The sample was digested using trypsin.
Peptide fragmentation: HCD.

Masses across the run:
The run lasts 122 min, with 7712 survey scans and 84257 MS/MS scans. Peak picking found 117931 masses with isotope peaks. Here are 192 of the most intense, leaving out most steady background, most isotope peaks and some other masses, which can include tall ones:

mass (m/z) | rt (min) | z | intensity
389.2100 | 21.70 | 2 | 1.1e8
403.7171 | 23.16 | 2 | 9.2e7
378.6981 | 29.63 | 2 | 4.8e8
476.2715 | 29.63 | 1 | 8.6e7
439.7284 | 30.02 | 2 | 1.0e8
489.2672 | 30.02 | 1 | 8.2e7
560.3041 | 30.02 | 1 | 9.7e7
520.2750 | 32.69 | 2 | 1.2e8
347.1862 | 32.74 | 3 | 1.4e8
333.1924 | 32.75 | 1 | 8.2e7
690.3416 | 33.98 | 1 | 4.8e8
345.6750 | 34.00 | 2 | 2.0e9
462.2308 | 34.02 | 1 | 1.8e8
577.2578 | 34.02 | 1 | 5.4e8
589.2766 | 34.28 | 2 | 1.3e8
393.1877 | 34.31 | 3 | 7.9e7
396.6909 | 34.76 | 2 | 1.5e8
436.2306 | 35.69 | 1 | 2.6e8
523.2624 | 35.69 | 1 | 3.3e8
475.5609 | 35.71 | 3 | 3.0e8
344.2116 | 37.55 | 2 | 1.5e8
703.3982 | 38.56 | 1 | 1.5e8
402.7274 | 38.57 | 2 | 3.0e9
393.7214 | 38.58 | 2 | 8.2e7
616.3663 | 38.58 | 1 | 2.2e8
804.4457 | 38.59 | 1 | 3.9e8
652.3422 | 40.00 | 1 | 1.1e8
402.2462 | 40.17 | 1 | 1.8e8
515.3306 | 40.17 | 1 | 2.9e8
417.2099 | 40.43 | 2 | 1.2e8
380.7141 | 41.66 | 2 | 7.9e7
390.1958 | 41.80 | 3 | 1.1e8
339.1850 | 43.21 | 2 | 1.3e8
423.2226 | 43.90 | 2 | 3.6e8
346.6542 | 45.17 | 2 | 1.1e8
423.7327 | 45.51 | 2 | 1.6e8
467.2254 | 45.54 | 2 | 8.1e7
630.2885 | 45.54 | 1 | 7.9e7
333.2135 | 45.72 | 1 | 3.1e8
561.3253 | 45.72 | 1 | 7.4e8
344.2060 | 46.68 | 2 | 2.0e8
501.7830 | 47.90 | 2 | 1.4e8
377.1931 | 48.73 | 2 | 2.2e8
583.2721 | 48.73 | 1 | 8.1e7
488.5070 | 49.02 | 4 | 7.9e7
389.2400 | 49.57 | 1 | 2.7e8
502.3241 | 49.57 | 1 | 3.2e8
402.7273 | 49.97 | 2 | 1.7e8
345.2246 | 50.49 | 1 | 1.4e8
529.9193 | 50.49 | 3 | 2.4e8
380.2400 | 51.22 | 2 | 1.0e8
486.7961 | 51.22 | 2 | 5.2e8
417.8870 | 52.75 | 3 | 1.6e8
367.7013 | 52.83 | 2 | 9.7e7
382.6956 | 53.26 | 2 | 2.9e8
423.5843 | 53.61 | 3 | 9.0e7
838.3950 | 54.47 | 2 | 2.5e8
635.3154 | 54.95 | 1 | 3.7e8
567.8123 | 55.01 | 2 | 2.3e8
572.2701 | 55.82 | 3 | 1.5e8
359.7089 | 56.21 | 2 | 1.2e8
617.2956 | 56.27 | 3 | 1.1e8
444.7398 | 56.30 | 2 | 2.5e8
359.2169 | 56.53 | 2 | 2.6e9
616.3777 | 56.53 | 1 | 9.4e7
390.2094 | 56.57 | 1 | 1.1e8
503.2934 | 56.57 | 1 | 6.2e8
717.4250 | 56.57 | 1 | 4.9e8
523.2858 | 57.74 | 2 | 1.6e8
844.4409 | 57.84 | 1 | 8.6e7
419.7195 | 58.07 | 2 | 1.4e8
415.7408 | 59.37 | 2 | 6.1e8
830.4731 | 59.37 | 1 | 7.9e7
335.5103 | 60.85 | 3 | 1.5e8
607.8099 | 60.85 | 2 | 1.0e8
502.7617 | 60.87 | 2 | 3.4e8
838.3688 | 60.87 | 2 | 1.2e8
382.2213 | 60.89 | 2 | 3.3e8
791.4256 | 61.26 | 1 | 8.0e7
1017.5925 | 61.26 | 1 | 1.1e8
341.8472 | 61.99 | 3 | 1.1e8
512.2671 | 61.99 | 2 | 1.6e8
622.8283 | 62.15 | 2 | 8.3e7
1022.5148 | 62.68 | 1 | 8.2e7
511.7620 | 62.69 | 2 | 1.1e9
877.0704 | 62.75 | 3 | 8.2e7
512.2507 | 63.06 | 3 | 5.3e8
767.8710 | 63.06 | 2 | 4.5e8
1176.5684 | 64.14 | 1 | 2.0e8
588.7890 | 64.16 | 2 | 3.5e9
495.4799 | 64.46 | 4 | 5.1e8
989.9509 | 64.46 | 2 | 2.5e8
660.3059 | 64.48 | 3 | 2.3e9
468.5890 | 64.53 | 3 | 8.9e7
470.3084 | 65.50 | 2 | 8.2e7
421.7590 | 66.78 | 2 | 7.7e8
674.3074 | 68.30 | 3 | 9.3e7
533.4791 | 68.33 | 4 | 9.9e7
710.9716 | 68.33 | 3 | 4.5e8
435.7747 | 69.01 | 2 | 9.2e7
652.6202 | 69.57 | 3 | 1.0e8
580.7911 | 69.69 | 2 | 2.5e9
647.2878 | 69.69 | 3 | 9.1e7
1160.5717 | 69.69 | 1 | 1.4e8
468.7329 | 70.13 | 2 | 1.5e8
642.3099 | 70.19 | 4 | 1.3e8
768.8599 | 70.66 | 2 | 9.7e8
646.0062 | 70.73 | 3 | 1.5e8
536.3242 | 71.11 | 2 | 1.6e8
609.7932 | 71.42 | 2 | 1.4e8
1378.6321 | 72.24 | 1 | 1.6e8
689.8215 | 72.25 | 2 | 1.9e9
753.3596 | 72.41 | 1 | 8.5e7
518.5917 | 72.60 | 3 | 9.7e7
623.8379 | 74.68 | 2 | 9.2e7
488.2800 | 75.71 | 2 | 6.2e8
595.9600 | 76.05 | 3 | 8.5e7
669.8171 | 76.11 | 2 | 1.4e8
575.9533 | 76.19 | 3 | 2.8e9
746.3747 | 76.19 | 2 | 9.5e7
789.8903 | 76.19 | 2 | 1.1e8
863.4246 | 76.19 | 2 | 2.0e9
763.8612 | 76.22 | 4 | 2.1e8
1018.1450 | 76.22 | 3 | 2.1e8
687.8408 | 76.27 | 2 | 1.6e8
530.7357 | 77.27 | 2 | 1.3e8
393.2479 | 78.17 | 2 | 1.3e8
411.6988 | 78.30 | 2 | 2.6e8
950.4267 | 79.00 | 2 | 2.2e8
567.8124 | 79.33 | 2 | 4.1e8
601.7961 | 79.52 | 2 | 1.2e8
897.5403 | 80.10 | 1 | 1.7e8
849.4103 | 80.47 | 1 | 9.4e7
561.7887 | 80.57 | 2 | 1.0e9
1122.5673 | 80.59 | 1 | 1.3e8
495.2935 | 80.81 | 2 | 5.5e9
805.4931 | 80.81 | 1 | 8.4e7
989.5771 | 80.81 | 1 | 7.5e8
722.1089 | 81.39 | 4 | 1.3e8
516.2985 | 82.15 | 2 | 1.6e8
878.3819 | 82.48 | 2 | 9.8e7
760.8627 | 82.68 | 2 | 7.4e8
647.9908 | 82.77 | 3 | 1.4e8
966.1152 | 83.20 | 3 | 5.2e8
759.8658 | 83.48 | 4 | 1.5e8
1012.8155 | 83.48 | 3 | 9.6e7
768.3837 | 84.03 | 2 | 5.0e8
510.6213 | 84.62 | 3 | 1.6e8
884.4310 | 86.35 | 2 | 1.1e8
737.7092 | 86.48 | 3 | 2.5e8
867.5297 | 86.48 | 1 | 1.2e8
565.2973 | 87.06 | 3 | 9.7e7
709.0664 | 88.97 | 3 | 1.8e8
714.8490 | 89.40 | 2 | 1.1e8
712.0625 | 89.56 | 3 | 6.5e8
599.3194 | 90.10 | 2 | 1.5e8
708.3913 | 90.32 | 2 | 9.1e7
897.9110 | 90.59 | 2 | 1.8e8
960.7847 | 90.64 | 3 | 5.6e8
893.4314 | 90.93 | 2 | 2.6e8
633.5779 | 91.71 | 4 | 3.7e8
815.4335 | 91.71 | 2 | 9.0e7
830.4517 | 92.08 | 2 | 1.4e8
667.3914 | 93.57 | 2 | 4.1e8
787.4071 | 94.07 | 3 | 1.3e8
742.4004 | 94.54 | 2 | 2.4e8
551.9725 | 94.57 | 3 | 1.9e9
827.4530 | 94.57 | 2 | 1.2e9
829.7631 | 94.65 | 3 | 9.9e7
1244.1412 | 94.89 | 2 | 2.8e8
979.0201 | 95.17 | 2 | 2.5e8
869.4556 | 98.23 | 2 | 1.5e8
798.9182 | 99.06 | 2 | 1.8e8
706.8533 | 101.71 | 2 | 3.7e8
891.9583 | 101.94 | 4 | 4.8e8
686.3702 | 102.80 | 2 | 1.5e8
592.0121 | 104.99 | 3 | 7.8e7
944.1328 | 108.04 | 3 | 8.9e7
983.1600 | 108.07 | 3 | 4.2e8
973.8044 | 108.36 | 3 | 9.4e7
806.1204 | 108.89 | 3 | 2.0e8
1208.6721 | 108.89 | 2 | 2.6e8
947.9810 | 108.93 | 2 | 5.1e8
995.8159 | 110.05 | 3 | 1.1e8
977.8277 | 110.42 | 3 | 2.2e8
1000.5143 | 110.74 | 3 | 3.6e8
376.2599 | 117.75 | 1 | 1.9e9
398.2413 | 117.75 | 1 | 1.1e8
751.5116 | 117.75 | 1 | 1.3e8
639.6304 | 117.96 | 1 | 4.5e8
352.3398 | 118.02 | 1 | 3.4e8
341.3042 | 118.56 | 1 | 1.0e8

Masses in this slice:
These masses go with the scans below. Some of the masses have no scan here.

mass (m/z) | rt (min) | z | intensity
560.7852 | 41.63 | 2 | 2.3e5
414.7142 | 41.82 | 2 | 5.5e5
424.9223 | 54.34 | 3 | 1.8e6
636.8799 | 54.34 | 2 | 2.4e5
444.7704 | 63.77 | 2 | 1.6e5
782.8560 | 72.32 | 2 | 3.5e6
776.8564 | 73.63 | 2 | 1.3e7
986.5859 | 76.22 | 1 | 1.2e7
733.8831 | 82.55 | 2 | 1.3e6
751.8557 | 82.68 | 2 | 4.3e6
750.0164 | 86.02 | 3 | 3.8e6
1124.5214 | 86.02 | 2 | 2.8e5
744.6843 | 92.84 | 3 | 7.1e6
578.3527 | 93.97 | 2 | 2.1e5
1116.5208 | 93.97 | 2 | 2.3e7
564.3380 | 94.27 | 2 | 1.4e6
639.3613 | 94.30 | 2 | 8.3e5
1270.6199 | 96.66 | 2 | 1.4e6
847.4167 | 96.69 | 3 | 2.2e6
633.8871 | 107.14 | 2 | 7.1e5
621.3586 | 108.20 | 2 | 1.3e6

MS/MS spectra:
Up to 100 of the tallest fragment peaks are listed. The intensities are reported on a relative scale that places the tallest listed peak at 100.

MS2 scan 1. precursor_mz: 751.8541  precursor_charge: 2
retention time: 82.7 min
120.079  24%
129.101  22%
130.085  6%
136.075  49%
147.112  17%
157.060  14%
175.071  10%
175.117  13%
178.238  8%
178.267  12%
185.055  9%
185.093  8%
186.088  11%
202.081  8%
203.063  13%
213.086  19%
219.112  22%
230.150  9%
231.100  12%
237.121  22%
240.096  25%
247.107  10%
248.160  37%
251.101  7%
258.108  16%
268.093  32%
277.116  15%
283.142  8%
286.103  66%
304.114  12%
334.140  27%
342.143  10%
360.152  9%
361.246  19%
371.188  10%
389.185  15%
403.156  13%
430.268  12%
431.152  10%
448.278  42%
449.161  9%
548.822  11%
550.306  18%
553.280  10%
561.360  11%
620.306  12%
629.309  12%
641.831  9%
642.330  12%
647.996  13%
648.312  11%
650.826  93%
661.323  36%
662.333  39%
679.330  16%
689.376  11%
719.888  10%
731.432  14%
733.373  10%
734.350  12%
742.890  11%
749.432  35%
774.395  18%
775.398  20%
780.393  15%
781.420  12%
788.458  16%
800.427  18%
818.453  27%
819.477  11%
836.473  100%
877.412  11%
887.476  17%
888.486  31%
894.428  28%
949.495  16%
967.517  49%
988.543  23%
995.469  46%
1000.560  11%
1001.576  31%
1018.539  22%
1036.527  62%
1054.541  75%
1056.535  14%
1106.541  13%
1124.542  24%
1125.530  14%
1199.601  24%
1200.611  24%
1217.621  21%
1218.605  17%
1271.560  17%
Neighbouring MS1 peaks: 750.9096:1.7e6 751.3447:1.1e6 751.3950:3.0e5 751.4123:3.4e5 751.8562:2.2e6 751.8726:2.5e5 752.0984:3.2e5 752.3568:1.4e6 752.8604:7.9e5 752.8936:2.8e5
Suggested sequence: DST[Dehydrated]YSMSSTLSLTK 65%; else DSTYS[Dehydrated]MSSTLSLTK 15%
Localization is not certain.
Explained peaks (first sequence):
129.101  y1-H2O
130.085  y1-NH3
136.075  immonium Y
147.112  y1
175.071  a2
185.055  b2-H2O
203.063  b2
219.112  internal T[Dehydrated]Y-CO
230.150  y2-H2O
247.107  internal T[Dehydrated]Y
248.160  y2
251.101  internal YS
258.108  a3
268.093  b3-H2O
286.103  b3
334.140  internal ST[Dehydrated]Y
361.246  y3
430.268  y4-H2O
431.152  b4-H2O
448.278  y4
449.161  b4
561.360  y5
641.831  y12-H2O++
642.330  y12-H2O++ isotope
650.826  y12++
731.432  y7-H2O
749.432  y7
818.453  y8-H2O
836.473  y8
949.495  y9-H2O
967.517  y9
1036.527  y10-H2O
1054.541  y10
1199.601  y11-H2O
1200.611  y11-H2O isotope
1217.621  y11

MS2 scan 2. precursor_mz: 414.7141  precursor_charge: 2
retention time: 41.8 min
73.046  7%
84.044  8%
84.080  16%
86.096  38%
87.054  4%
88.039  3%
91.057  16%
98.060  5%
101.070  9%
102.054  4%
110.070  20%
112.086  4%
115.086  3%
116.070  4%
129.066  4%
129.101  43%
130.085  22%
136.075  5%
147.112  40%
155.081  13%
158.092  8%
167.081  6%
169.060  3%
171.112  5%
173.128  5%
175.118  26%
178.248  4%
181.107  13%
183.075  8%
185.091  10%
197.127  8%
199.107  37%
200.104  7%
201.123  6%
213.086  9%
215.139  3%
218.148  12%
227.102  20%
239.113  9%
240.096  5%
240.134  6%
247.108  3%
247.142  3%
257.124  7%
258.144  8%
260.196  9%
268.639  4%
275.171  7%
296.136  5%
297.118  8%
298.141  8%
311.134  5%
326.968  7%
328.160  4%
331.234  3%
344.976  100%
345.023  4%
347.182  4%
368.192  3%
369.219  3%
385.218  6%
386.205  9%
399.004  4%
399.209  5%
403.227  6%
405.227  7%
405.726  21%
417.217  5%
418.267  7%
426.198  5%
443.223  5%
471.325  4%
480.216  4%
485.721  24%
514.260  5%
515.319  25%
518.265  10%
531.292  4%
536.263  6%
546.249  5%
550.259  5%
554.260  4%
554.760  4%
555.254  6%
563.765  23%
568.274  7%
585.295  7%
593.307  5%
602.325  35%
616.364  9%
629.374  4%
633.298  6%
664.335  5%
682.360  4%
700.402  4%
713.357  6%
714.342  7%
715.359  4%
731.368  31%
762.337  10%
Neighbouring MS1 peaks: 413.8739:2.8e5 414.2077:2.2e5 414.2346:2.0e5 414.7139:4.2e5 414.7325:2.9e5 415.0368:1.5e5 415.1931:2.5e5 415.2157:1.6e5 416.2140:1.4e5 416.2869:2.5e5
Suggested sequence: PEAQQQK 99%
Explained peaks:
84.044  immonium E-H2O
84.080  immonium K-NH3
101.070  immonium Q
102.054  immonium E
129.101  y1-H2O
130.085  y1-NH3
147.112  y1
199.107  a2
227.102  b2
258.144  y2-NH3
275.171  y2
298.141  b3
328.160  internal AQQ
385.218  y3-H2O
386.205  y3-NH3
403.227  y3
426.198  b4
514.260  y4-NH3
531.292  y4
554.260  b5
585.295  y5-NH3
602.325  y5
713.357  y6-H2O
714.342  y6-NH3
731.368  y6

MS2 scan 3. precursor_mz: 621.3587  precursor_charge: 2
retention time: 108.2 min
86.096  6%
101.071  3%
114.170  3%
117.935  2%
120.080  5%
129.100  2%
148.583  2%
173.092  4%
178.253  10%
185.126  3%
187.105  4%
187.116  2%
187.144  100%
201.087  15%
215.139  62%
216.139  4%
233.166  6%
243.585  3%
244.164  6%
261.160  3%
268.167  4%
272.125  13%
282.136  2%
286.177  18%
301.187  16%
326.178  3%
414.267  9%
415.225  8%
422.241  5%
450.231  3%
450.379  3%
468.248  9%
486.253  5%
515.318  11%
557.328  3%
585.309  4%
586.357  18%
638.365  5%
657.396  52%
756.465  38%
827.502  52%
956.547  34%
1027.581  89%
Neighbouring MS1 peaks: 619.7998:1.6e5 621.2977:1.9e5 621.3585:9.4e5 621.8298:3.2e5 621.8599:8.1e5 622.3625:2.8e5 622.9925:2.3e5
Suggested sequence: TIADIQKDLPK 70%
Explained peaks:
86.096  immonium L/I
101.071  immonium Q
187.144  a2
215.139  b2
244.164  y2
268.167  b3-H2O
286.177  b3
956.547  y8
1027.581  y9

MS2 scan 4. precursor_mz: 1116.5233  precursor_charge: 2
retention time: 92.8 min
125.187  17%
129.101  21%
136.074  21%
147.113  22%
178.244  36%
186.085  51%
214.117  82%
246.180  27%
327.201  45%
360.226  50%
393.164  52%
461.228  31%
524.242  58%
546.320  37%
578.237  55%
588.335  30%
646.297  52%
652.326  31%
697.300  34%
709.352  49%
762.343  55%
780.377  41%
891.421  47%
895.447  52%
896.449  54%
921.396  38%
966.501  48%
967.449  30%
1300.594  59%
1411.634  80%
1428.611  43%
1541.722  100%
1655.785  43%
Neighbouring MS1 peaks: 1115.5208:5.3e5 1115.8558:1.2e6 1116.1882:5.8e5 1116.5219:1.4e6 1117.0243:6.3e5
Suggested sequence: GQMNFILQNYDQAGKDFDK 99%
Explained peaks:
129.101  y1-H2O
136.074  immonium Y
147.113  y1
186.085  b2
524.242  y4
578.237  b5
652.326  y5
709.352  y6
780.377  y7
891.421  y8-NH3
1300.594  y11
1411.634  y12-NH3
1428.611  y12
1541.722  y13

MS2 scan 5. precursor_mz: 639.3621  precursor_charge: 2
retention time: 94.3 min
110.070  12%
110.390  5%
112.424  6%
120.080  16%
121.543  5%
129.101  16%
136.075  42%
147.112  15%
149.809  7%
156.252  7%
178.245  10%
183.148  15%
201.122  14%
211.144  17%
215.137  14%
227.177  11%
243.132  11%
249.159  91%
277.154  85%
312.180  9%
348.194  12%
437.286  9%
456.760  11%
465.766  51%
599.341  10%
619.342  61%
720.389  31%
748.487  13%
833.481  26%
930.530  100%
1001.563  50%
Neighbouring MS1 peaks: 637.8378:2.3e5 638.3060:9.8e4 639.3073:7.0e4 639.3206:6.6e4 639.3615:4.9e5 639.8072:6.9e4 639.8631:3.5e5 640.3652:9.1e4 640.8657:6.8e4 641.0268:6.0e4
Suggested sequence: IYAPLTPFVEK 99%
Explained peaks:
120.080  immonium F
129.101  y1-H2O
136.075  immonium Y
147.112  y1
183.148  internal PL-CO
211.144  internal PL
215.137  internal LT
249.159  a2
277.154  b2
348.194  b3
456.760  y8-H2O++
465.766  y8++
619.342  y5
720.389  y6
833.481  y7
930.530  y8
1001.563  y9

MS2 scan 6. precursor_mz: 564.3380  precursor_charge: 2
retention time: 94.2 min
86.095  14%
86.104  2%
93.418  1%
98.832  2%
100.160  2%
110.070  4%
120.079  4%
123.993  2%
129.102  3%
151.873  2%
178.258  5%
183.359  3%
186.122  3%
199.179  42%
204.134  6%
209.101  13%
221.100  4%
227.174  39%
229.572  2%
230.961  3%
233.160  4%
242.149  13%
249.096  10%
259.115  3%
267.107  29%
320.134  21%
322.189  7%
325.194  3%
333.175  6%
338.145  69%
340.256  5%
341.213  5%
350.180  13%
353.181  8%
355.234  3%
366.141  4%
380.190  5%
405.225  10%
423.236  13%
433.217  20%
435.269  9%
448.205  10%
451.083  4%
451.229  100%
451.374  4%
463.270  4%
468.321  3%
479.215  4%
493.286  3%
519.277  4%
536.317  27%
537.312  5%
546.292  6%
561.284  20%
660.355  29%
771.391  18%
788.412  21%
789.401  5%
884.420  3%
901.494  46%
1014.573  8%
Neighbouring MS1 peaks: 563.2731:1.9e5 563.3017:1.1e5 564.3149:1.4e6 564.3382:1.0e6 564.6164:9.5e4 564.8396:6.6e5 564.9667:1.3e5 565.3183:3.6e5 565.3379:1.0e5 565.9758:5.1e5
Suggested sequence: LLLQVLDEGK 99%
Explained peaks:
86.095  immonium L/I
129.102  y1-H2O
186.122  y2-H2O
199.179  a2
204.134  y2
227.174  b2
333.175  y3
340.256  b3
355.234  internal LLQ
448.205  y4
468.321  b4
561.284  y5
660.355  y6
771.391  y7-NH3
788.412  y7
901.494  y8
1014.573  y9

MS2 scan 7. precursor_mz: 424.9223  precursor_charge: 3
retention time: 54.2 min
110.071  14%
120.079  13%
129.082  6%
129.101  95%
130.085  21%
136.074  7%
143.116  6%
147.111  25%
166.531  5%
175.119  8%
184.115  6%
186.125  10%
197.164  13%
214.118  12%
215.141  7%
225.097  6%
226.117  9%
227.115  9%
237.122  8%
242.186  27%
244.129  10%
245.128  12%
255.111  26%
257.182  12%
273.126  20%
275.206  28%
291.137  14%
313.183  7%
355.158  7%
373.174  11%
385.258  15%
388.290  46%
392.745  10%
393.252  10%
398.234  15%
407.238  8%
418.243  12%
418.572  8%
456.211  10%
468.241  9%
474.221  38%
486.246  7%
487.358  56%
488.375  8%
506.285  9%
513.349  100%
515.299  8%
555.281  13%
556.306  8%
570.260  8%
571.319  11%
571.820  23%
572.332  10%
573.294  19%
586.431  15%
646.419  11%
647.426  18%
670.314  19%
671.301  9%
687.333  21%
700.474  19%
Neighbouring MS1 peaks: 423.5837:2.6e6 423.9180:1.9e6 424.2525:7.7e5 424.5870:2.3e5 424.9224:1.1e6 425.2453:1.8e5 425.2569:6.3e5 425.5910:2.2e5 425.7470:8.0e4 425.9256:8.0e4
Suggested sequence: DKETVNVVLKK 99%
Explained peaks:
129.101  y1-H2O
130.085  y1-NH3
147.111  y1
226.117  b2-H2O
244.129  b2
275.206  y2
355.158  b3-H2O
373.174  b3
388.290  y3
456.211  b4-H2O
474.221  b4
487.358  y4
555.281  b5-H2O
573.294  b5
586.431  y5
670.314  b6-NH3
687.333  b6
700.474  y6

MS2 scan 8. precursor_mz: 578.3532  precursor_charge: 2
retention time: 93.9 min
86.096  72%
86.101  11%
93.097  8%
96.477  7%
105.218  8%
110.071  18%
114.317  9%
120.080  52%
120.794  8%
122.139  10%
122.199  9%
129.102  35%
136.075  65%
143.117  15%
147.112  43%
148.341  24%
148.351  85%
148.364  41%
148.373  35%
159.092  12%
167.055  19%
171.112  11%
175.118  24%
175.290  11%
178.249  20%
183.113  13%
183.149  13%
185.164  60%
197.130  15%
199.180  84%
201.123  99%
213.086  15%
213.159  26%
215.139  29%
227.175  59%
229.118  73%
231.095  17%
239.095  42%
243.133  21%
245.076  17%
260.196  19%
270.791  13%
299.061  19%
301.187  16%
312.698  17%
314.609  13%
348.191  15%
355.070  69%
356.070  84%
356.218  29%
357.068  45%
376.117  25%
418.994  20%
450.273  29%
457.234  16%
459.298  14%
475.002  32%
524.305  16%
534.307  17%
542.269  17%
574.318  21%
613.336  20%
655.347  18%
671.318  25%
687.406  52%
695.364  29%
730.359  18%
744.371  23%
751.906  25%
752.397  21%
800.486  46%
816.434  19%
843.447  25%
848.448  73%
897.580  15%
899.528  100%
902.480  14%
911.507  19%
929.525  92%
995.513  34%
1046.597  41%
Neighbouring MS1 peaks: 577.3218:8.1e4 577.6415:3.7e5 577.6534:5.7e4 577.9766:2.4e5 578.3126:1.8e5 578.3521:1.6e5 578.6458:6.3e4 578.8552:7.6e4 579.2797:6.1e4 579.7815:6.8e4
Suggested sequence: ILEIIEQAVK 80%
Explained peaks:
86.096  immonium L/I
129.102  y1-H2O
147.112  y1
199.180  a2
227.175  b2
356.218  b3
574.318  y5
687.406  y6
800.486  y7
911.507  y8-H2O
929.525  y8

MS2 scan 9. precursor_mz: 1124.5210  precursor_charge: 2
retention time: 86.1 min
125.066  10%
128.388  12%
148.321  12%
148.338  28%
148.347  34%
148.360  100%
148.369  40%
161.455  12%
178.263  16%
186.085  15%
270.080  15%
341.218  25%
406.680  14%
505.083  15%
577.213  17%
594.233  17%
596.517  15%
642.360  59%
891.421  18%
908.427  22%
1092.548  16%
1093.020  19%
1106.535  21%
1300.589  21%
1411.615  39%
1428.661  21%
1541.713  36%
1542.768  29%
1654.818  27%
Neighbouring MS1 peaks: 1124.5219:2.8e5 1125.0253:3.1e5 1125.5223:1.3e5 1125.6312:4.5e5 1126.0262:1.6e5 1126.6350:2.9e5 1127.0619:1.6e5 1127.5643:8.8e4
Against scan 4, the neutral mass is about 16.00 Da heavier. Recurring here: scan 4's b2, y11 and y13. Shifted by that mass: scan 4's b5 to 594.233.
Suggested sequence: GQM[Oxidation]NFILQNYDQAGKDFDK 90%
Explained peaks:
186.085  b2
577.213  b5-NH3
594.233  b5
891.421  y8-NH3
1300.589  y11
1411.615  y12-NH3
1428.661  y12
1541.713  y13
1654.818  y14

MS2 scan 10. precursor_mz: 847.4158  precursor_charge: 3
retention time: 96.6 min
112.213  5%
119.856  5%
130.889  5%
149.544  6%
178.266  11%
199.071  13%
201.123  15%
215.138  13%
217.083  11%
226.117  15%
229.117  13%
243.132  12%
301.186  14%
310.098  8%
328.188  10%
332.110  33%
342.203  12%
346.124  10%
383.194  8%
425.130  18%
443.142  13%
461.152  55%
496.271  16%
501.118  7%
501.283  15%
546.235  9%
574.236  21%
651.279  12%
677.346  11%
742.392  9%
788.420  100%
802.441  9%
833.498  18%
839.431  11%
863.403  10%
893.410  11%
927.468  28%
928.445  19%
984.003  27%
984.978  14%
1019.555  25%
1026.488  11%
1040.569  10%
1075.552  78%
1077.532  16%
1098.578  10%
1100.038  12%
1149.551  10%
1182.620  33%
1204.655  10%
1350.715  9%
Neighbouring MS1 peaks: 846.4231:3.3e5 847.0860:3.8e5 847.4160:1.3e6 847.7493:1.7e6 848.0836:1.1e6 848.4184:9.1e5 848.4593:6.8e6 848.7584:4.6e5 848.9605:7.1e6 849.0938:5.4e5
Suggested sequence: [Acetyl]-SSEDIIYDPQFKPVQGIYENR 90%
Explained peaks:
199.071  b2-H2O
201.123  internal DI-CO
217.083  b2
226.117  internal PQ
229.117  internal DI
332.110  internal SED
342.203  internal DII
346.124  b3
443.142  b4-H2O
461.152  b4
501.283  internal PQFK
574.236  b5
788.420  y13++
927.468  y15++
984.003  y16++
1075.552  y9
1350.715  y11

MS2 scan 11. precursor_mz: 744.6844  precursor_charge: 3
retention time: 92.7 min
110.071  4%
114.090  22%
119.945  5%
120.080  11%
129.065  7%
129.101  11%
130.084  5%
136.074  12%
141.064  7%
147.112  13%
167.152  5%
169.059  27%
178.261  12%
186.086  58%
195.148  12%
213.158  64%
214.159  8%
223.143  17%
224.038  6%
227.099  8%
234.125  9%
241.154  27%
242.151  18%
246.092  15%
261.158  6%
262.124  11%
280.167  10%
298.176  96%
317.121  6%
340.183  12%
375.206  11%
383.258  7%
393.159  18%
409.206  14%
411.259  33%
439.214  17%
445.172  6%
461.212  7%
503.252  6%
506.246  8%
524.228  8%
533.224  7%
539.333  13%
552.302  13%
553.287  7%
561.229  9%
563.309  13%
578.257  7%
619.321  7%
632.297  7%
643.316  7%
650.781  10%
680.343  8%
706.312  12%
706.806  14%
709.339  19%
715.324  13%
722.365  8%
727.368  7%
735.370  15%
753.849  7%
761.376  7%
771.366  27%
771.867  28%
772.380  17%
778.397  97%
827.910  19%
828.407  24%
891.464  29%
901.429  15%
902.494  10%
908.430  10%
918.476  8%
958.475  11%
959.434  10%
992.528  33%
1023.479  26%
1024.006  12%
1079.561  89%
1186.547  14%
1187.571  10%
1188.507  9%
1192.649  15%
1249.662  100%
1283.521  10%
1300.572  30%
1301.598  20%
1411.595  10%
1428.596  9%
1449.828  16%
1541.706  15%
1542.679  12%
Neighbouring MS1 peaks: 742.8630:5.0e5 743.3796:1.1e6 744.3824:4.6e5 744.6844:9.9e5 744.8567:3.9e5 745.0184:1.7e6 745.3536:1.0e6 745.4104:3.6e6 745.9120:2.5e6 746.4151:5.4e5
Same neutral mass as scan 4, at another charge and at about the same time. The peaks in common include scan 4's b2, y1, y6, y11 and y13.
Suggested sequence: GQMNFILQNYDQAGKDFDK 99%
Explained peaks:
120.080  immonium F
129.101  y1-H2O
130.084  y1-NH3
136.074  immonium Y
147.112  y1
169.059  b2-NH3
186.086  b2
317.121  b3
393.159  internal MNF
409.206  y3
524.228  y4
650.781  y11++
706.312  y12-NH3++
709.339  y6
771.366  y13++
771.867  y13++ isotope
827.910  y14++
828.407  y14++ isotope
901.429  y15++
908.430  y8
958.475  y16++
1023.479  y9
1186.547  y10
1300.572  y11
1411.595  y12-NH3
1541.706  y13

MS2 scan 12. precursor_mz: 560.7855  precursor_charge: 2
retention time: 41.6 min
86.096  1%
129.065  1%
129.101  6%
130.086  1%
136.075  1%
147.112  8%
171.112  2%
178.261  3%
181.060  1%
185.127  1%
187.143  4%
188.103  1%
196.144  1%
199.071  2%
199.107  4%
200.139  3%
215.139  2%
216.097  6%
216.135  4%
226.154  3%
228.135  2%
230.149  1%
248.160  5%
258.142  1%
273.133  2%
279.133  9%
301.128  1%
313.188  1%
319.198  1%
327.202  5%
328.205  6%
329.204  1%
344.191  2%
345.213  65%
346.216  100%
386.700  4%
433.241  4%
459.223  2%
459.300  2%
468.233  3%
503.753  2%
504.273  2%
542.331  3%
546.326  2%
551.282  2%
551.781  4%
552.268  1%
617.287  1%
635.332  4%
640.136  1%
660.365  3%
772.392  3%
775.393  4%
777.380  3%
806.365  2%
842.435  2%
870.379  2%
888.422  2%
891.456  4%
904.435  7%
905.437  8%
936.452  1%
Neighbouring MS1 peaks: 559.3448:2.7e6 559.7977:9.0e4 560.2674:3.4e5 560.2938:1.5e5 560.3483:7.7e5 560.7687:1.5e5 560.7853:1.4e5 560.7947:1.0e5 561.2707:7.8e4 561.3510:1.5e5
Suggested sequence: SKQDASPKPY 60%
Explained peaks:
136.075  immonium Y
199.107  b2-NH3
216.135  b2
279.133  y2
344.191  b3
459.223  b4
504.273  y4
551.781  prec-H2O++
552.268  prec-NH3++
617.287  b6
777.380  y7
842.435  b8
888.422  y8-NH3
905.437  y8

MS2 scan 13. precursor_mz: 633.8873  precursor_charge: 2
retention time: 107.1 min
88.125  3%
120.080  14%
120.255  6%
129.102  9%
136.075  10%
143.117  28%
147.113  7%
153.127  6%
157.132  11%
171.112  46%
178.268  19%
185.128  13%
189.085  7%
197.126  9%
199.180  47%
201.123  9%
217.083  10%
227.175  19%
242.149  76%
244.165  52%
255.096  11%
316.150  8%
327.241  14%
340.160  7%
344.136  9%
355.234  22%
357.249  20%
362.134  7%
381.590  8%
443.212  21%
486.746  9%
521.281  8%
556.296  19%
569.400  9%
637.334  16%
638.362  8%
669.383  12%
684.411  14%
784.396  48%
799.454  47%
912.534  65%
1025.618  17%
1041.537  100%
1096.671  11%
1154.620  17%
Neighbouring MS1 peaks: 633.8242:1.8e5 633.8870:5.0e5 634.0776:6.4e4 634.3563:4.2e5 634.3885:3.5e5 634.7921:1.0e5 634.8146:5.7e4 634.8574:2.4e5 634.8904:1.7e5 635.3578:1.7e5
Suggested sequence: GLALLDDIVLPK 99%
Explained peaks:
129.102  y1-H2O
143.117  a2
147.113  y1
157.132  internal LA-CO
171.112  b2
185.128  internal LA
199.180  internal LL-CO
227.175  internal LL
242.149  b3
244.165  y2
355.234  b4
357.249  y3
443.212  internal DDIV
569.400  y5
799.454  y7
912.534  y8
1025.618  y9
1096.671  y10

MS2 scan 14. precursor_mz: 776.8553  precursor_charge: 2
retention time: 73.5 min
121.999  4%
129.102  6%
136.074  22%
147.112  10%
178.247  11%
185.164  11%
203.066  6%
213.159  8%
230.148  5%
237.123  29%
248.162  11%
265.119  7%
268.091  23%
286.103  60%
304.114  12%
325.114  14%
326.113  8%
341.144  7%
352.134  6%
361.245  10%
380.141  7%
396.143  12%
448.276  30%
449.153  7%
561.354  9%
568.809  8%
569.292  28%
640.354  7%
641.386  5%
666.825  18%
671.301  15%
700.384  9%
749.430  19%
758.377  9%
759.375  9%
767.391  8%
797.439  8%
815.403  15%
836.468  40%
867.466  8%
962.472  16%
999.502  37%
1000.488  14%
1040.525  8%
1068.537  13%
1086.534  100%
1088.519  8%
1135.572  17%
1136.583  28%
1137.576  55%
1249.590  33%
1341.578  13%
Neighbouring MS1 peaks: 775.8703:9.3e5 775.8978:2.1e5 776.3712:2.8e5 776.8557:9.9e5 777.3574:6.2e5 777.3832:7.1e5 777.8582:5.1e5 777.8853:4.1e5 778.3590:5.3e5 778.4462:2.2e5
Suggested sequence: DSTYSM[Dioxidation]SSTLSLTK 90%
Explained peaks:
129.102  y1-H2O
136.074  immonium Y
147.112  y1
203.066  b2
230.148  y2-H2O
237.123  internal TY-CO
248.162  y2
265.119  internal TY
286.103  b3-H2O
304.114  b3
361.245  y3
448.276  y4
561.354  y5
666.825  y12-H2O++
749.430  y7
836.468  y8
999.502  y9
1068.537  y10-H2O
1086.534  y10
1249.590  y11

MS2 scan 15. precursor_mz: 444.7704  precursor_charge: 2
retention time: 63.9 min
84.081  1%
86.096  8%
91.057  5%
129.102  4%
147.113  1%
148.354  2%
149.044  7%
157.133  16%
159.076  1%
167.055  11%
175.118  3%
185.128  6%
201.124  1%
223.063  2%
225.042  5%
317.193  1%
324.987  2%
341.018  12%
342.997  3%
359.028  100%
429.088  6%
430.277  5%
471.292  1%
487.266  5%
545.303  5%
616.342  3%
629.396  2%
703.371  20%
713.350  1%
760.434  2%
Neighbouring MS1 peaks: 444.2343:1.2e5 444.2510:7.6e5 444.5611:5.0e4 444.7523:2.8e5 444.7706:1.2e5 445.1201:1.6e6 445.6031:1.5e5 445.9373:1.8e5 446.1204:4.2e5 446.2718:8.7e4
Suggested sequence: KMVEILR 90%
Explained peaks:
84.081  immonium K-NH3
86.096  immonium L/I
175.118  y1
629.396  y5
760.434  y6

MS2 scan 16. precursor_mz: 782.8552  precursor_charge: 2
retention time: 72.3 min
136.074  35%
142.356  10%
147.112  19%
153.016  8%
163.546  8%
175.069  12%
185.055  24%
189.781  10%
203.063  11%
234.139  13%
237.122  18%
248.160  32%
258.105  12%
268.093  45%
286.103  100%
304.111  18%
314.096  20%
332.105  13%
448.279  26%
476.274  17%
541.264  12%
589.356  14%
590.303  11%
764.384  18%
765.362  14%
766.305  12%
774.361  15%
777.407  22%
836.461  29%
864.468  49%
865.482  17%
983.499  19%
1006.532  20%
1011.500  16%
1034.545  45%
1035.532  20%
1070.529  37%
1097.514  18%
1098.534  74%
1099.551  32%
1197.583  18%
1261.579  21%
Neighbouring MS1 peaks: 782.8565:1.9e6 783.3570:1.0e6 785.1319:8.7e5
Against scan 14, this peptide measures about 12.00 Da heavier. The peaks in common include that scan's b2, b3, y1 and y2. Shifted by that mass: scan 14's y9 to 1011.500, y10 to 1098.534, y11 to 1261.579.
Suggested sequence: DSTYSM[Oxidation]SSTLS[Formyl]LTK 75%
Explained peaks:
136.074  immonium Y
147.112  y1
175.069  a2
185.055  b2-H2O
203.063  b2
248.160  y2
286.103  b3-H2O
304.111  b3
476.274  y4
541.264  y10-NH3++
589.356  y5
864.468  y8
1011.500  y9
1098.534  y10
1261.579  y11

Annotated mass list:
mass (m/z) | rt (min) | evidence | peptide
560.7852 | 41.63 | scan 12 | SKQDASPKPY (uncertain)
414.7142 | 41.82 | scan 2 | PEAQQQK
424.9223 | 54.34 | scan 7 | DKETVNVVLKK
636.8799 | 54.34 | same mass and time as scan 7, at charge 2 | DKETVNVVLKK
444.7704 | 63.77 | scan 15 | KMVEILR
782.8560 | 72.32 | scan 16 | DSTYSM[Oxidation]SSTLS[Formyl]LTK (uncertain)
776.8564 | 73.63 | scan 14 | DSTYSM[Dioxidation]SSTLSLTK
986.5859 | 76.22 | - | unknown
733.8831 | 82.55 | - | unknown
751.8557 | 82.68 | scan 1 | DST[Dehydrated]YSMSSTLSLTK (uncertain)
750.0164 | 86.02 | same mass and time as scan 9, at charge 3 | GQM[Oxidation]NFILQNYDQAGKDFDK
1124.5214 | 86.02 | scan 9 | GQM[Oxidation]NFILQNYDQAGKDFDK
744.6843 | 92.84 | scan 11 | GQMNFILQNYDQAGKDFDK
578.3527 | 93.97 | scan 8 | ILEIIEQAVK (uncertain)
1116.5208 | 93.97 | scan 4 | GQMNFILQNYDQAGKDFDK
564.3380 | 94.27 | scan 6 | LLLQVLDEGK
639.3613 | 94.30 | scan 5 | IYAPLTPFVEK
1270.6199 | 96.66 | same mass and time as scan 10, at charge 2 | [Acetyl]-SSEDIIYDPQFKPVQGIYENR
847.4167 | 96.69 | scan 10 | [Acetyl]-SSEDIIYDPQFKPVQGIYENR
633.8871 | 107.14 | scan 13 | GLALLDDIVLPK
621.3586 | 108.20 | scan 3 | TIADIQKDLPK (uncertain)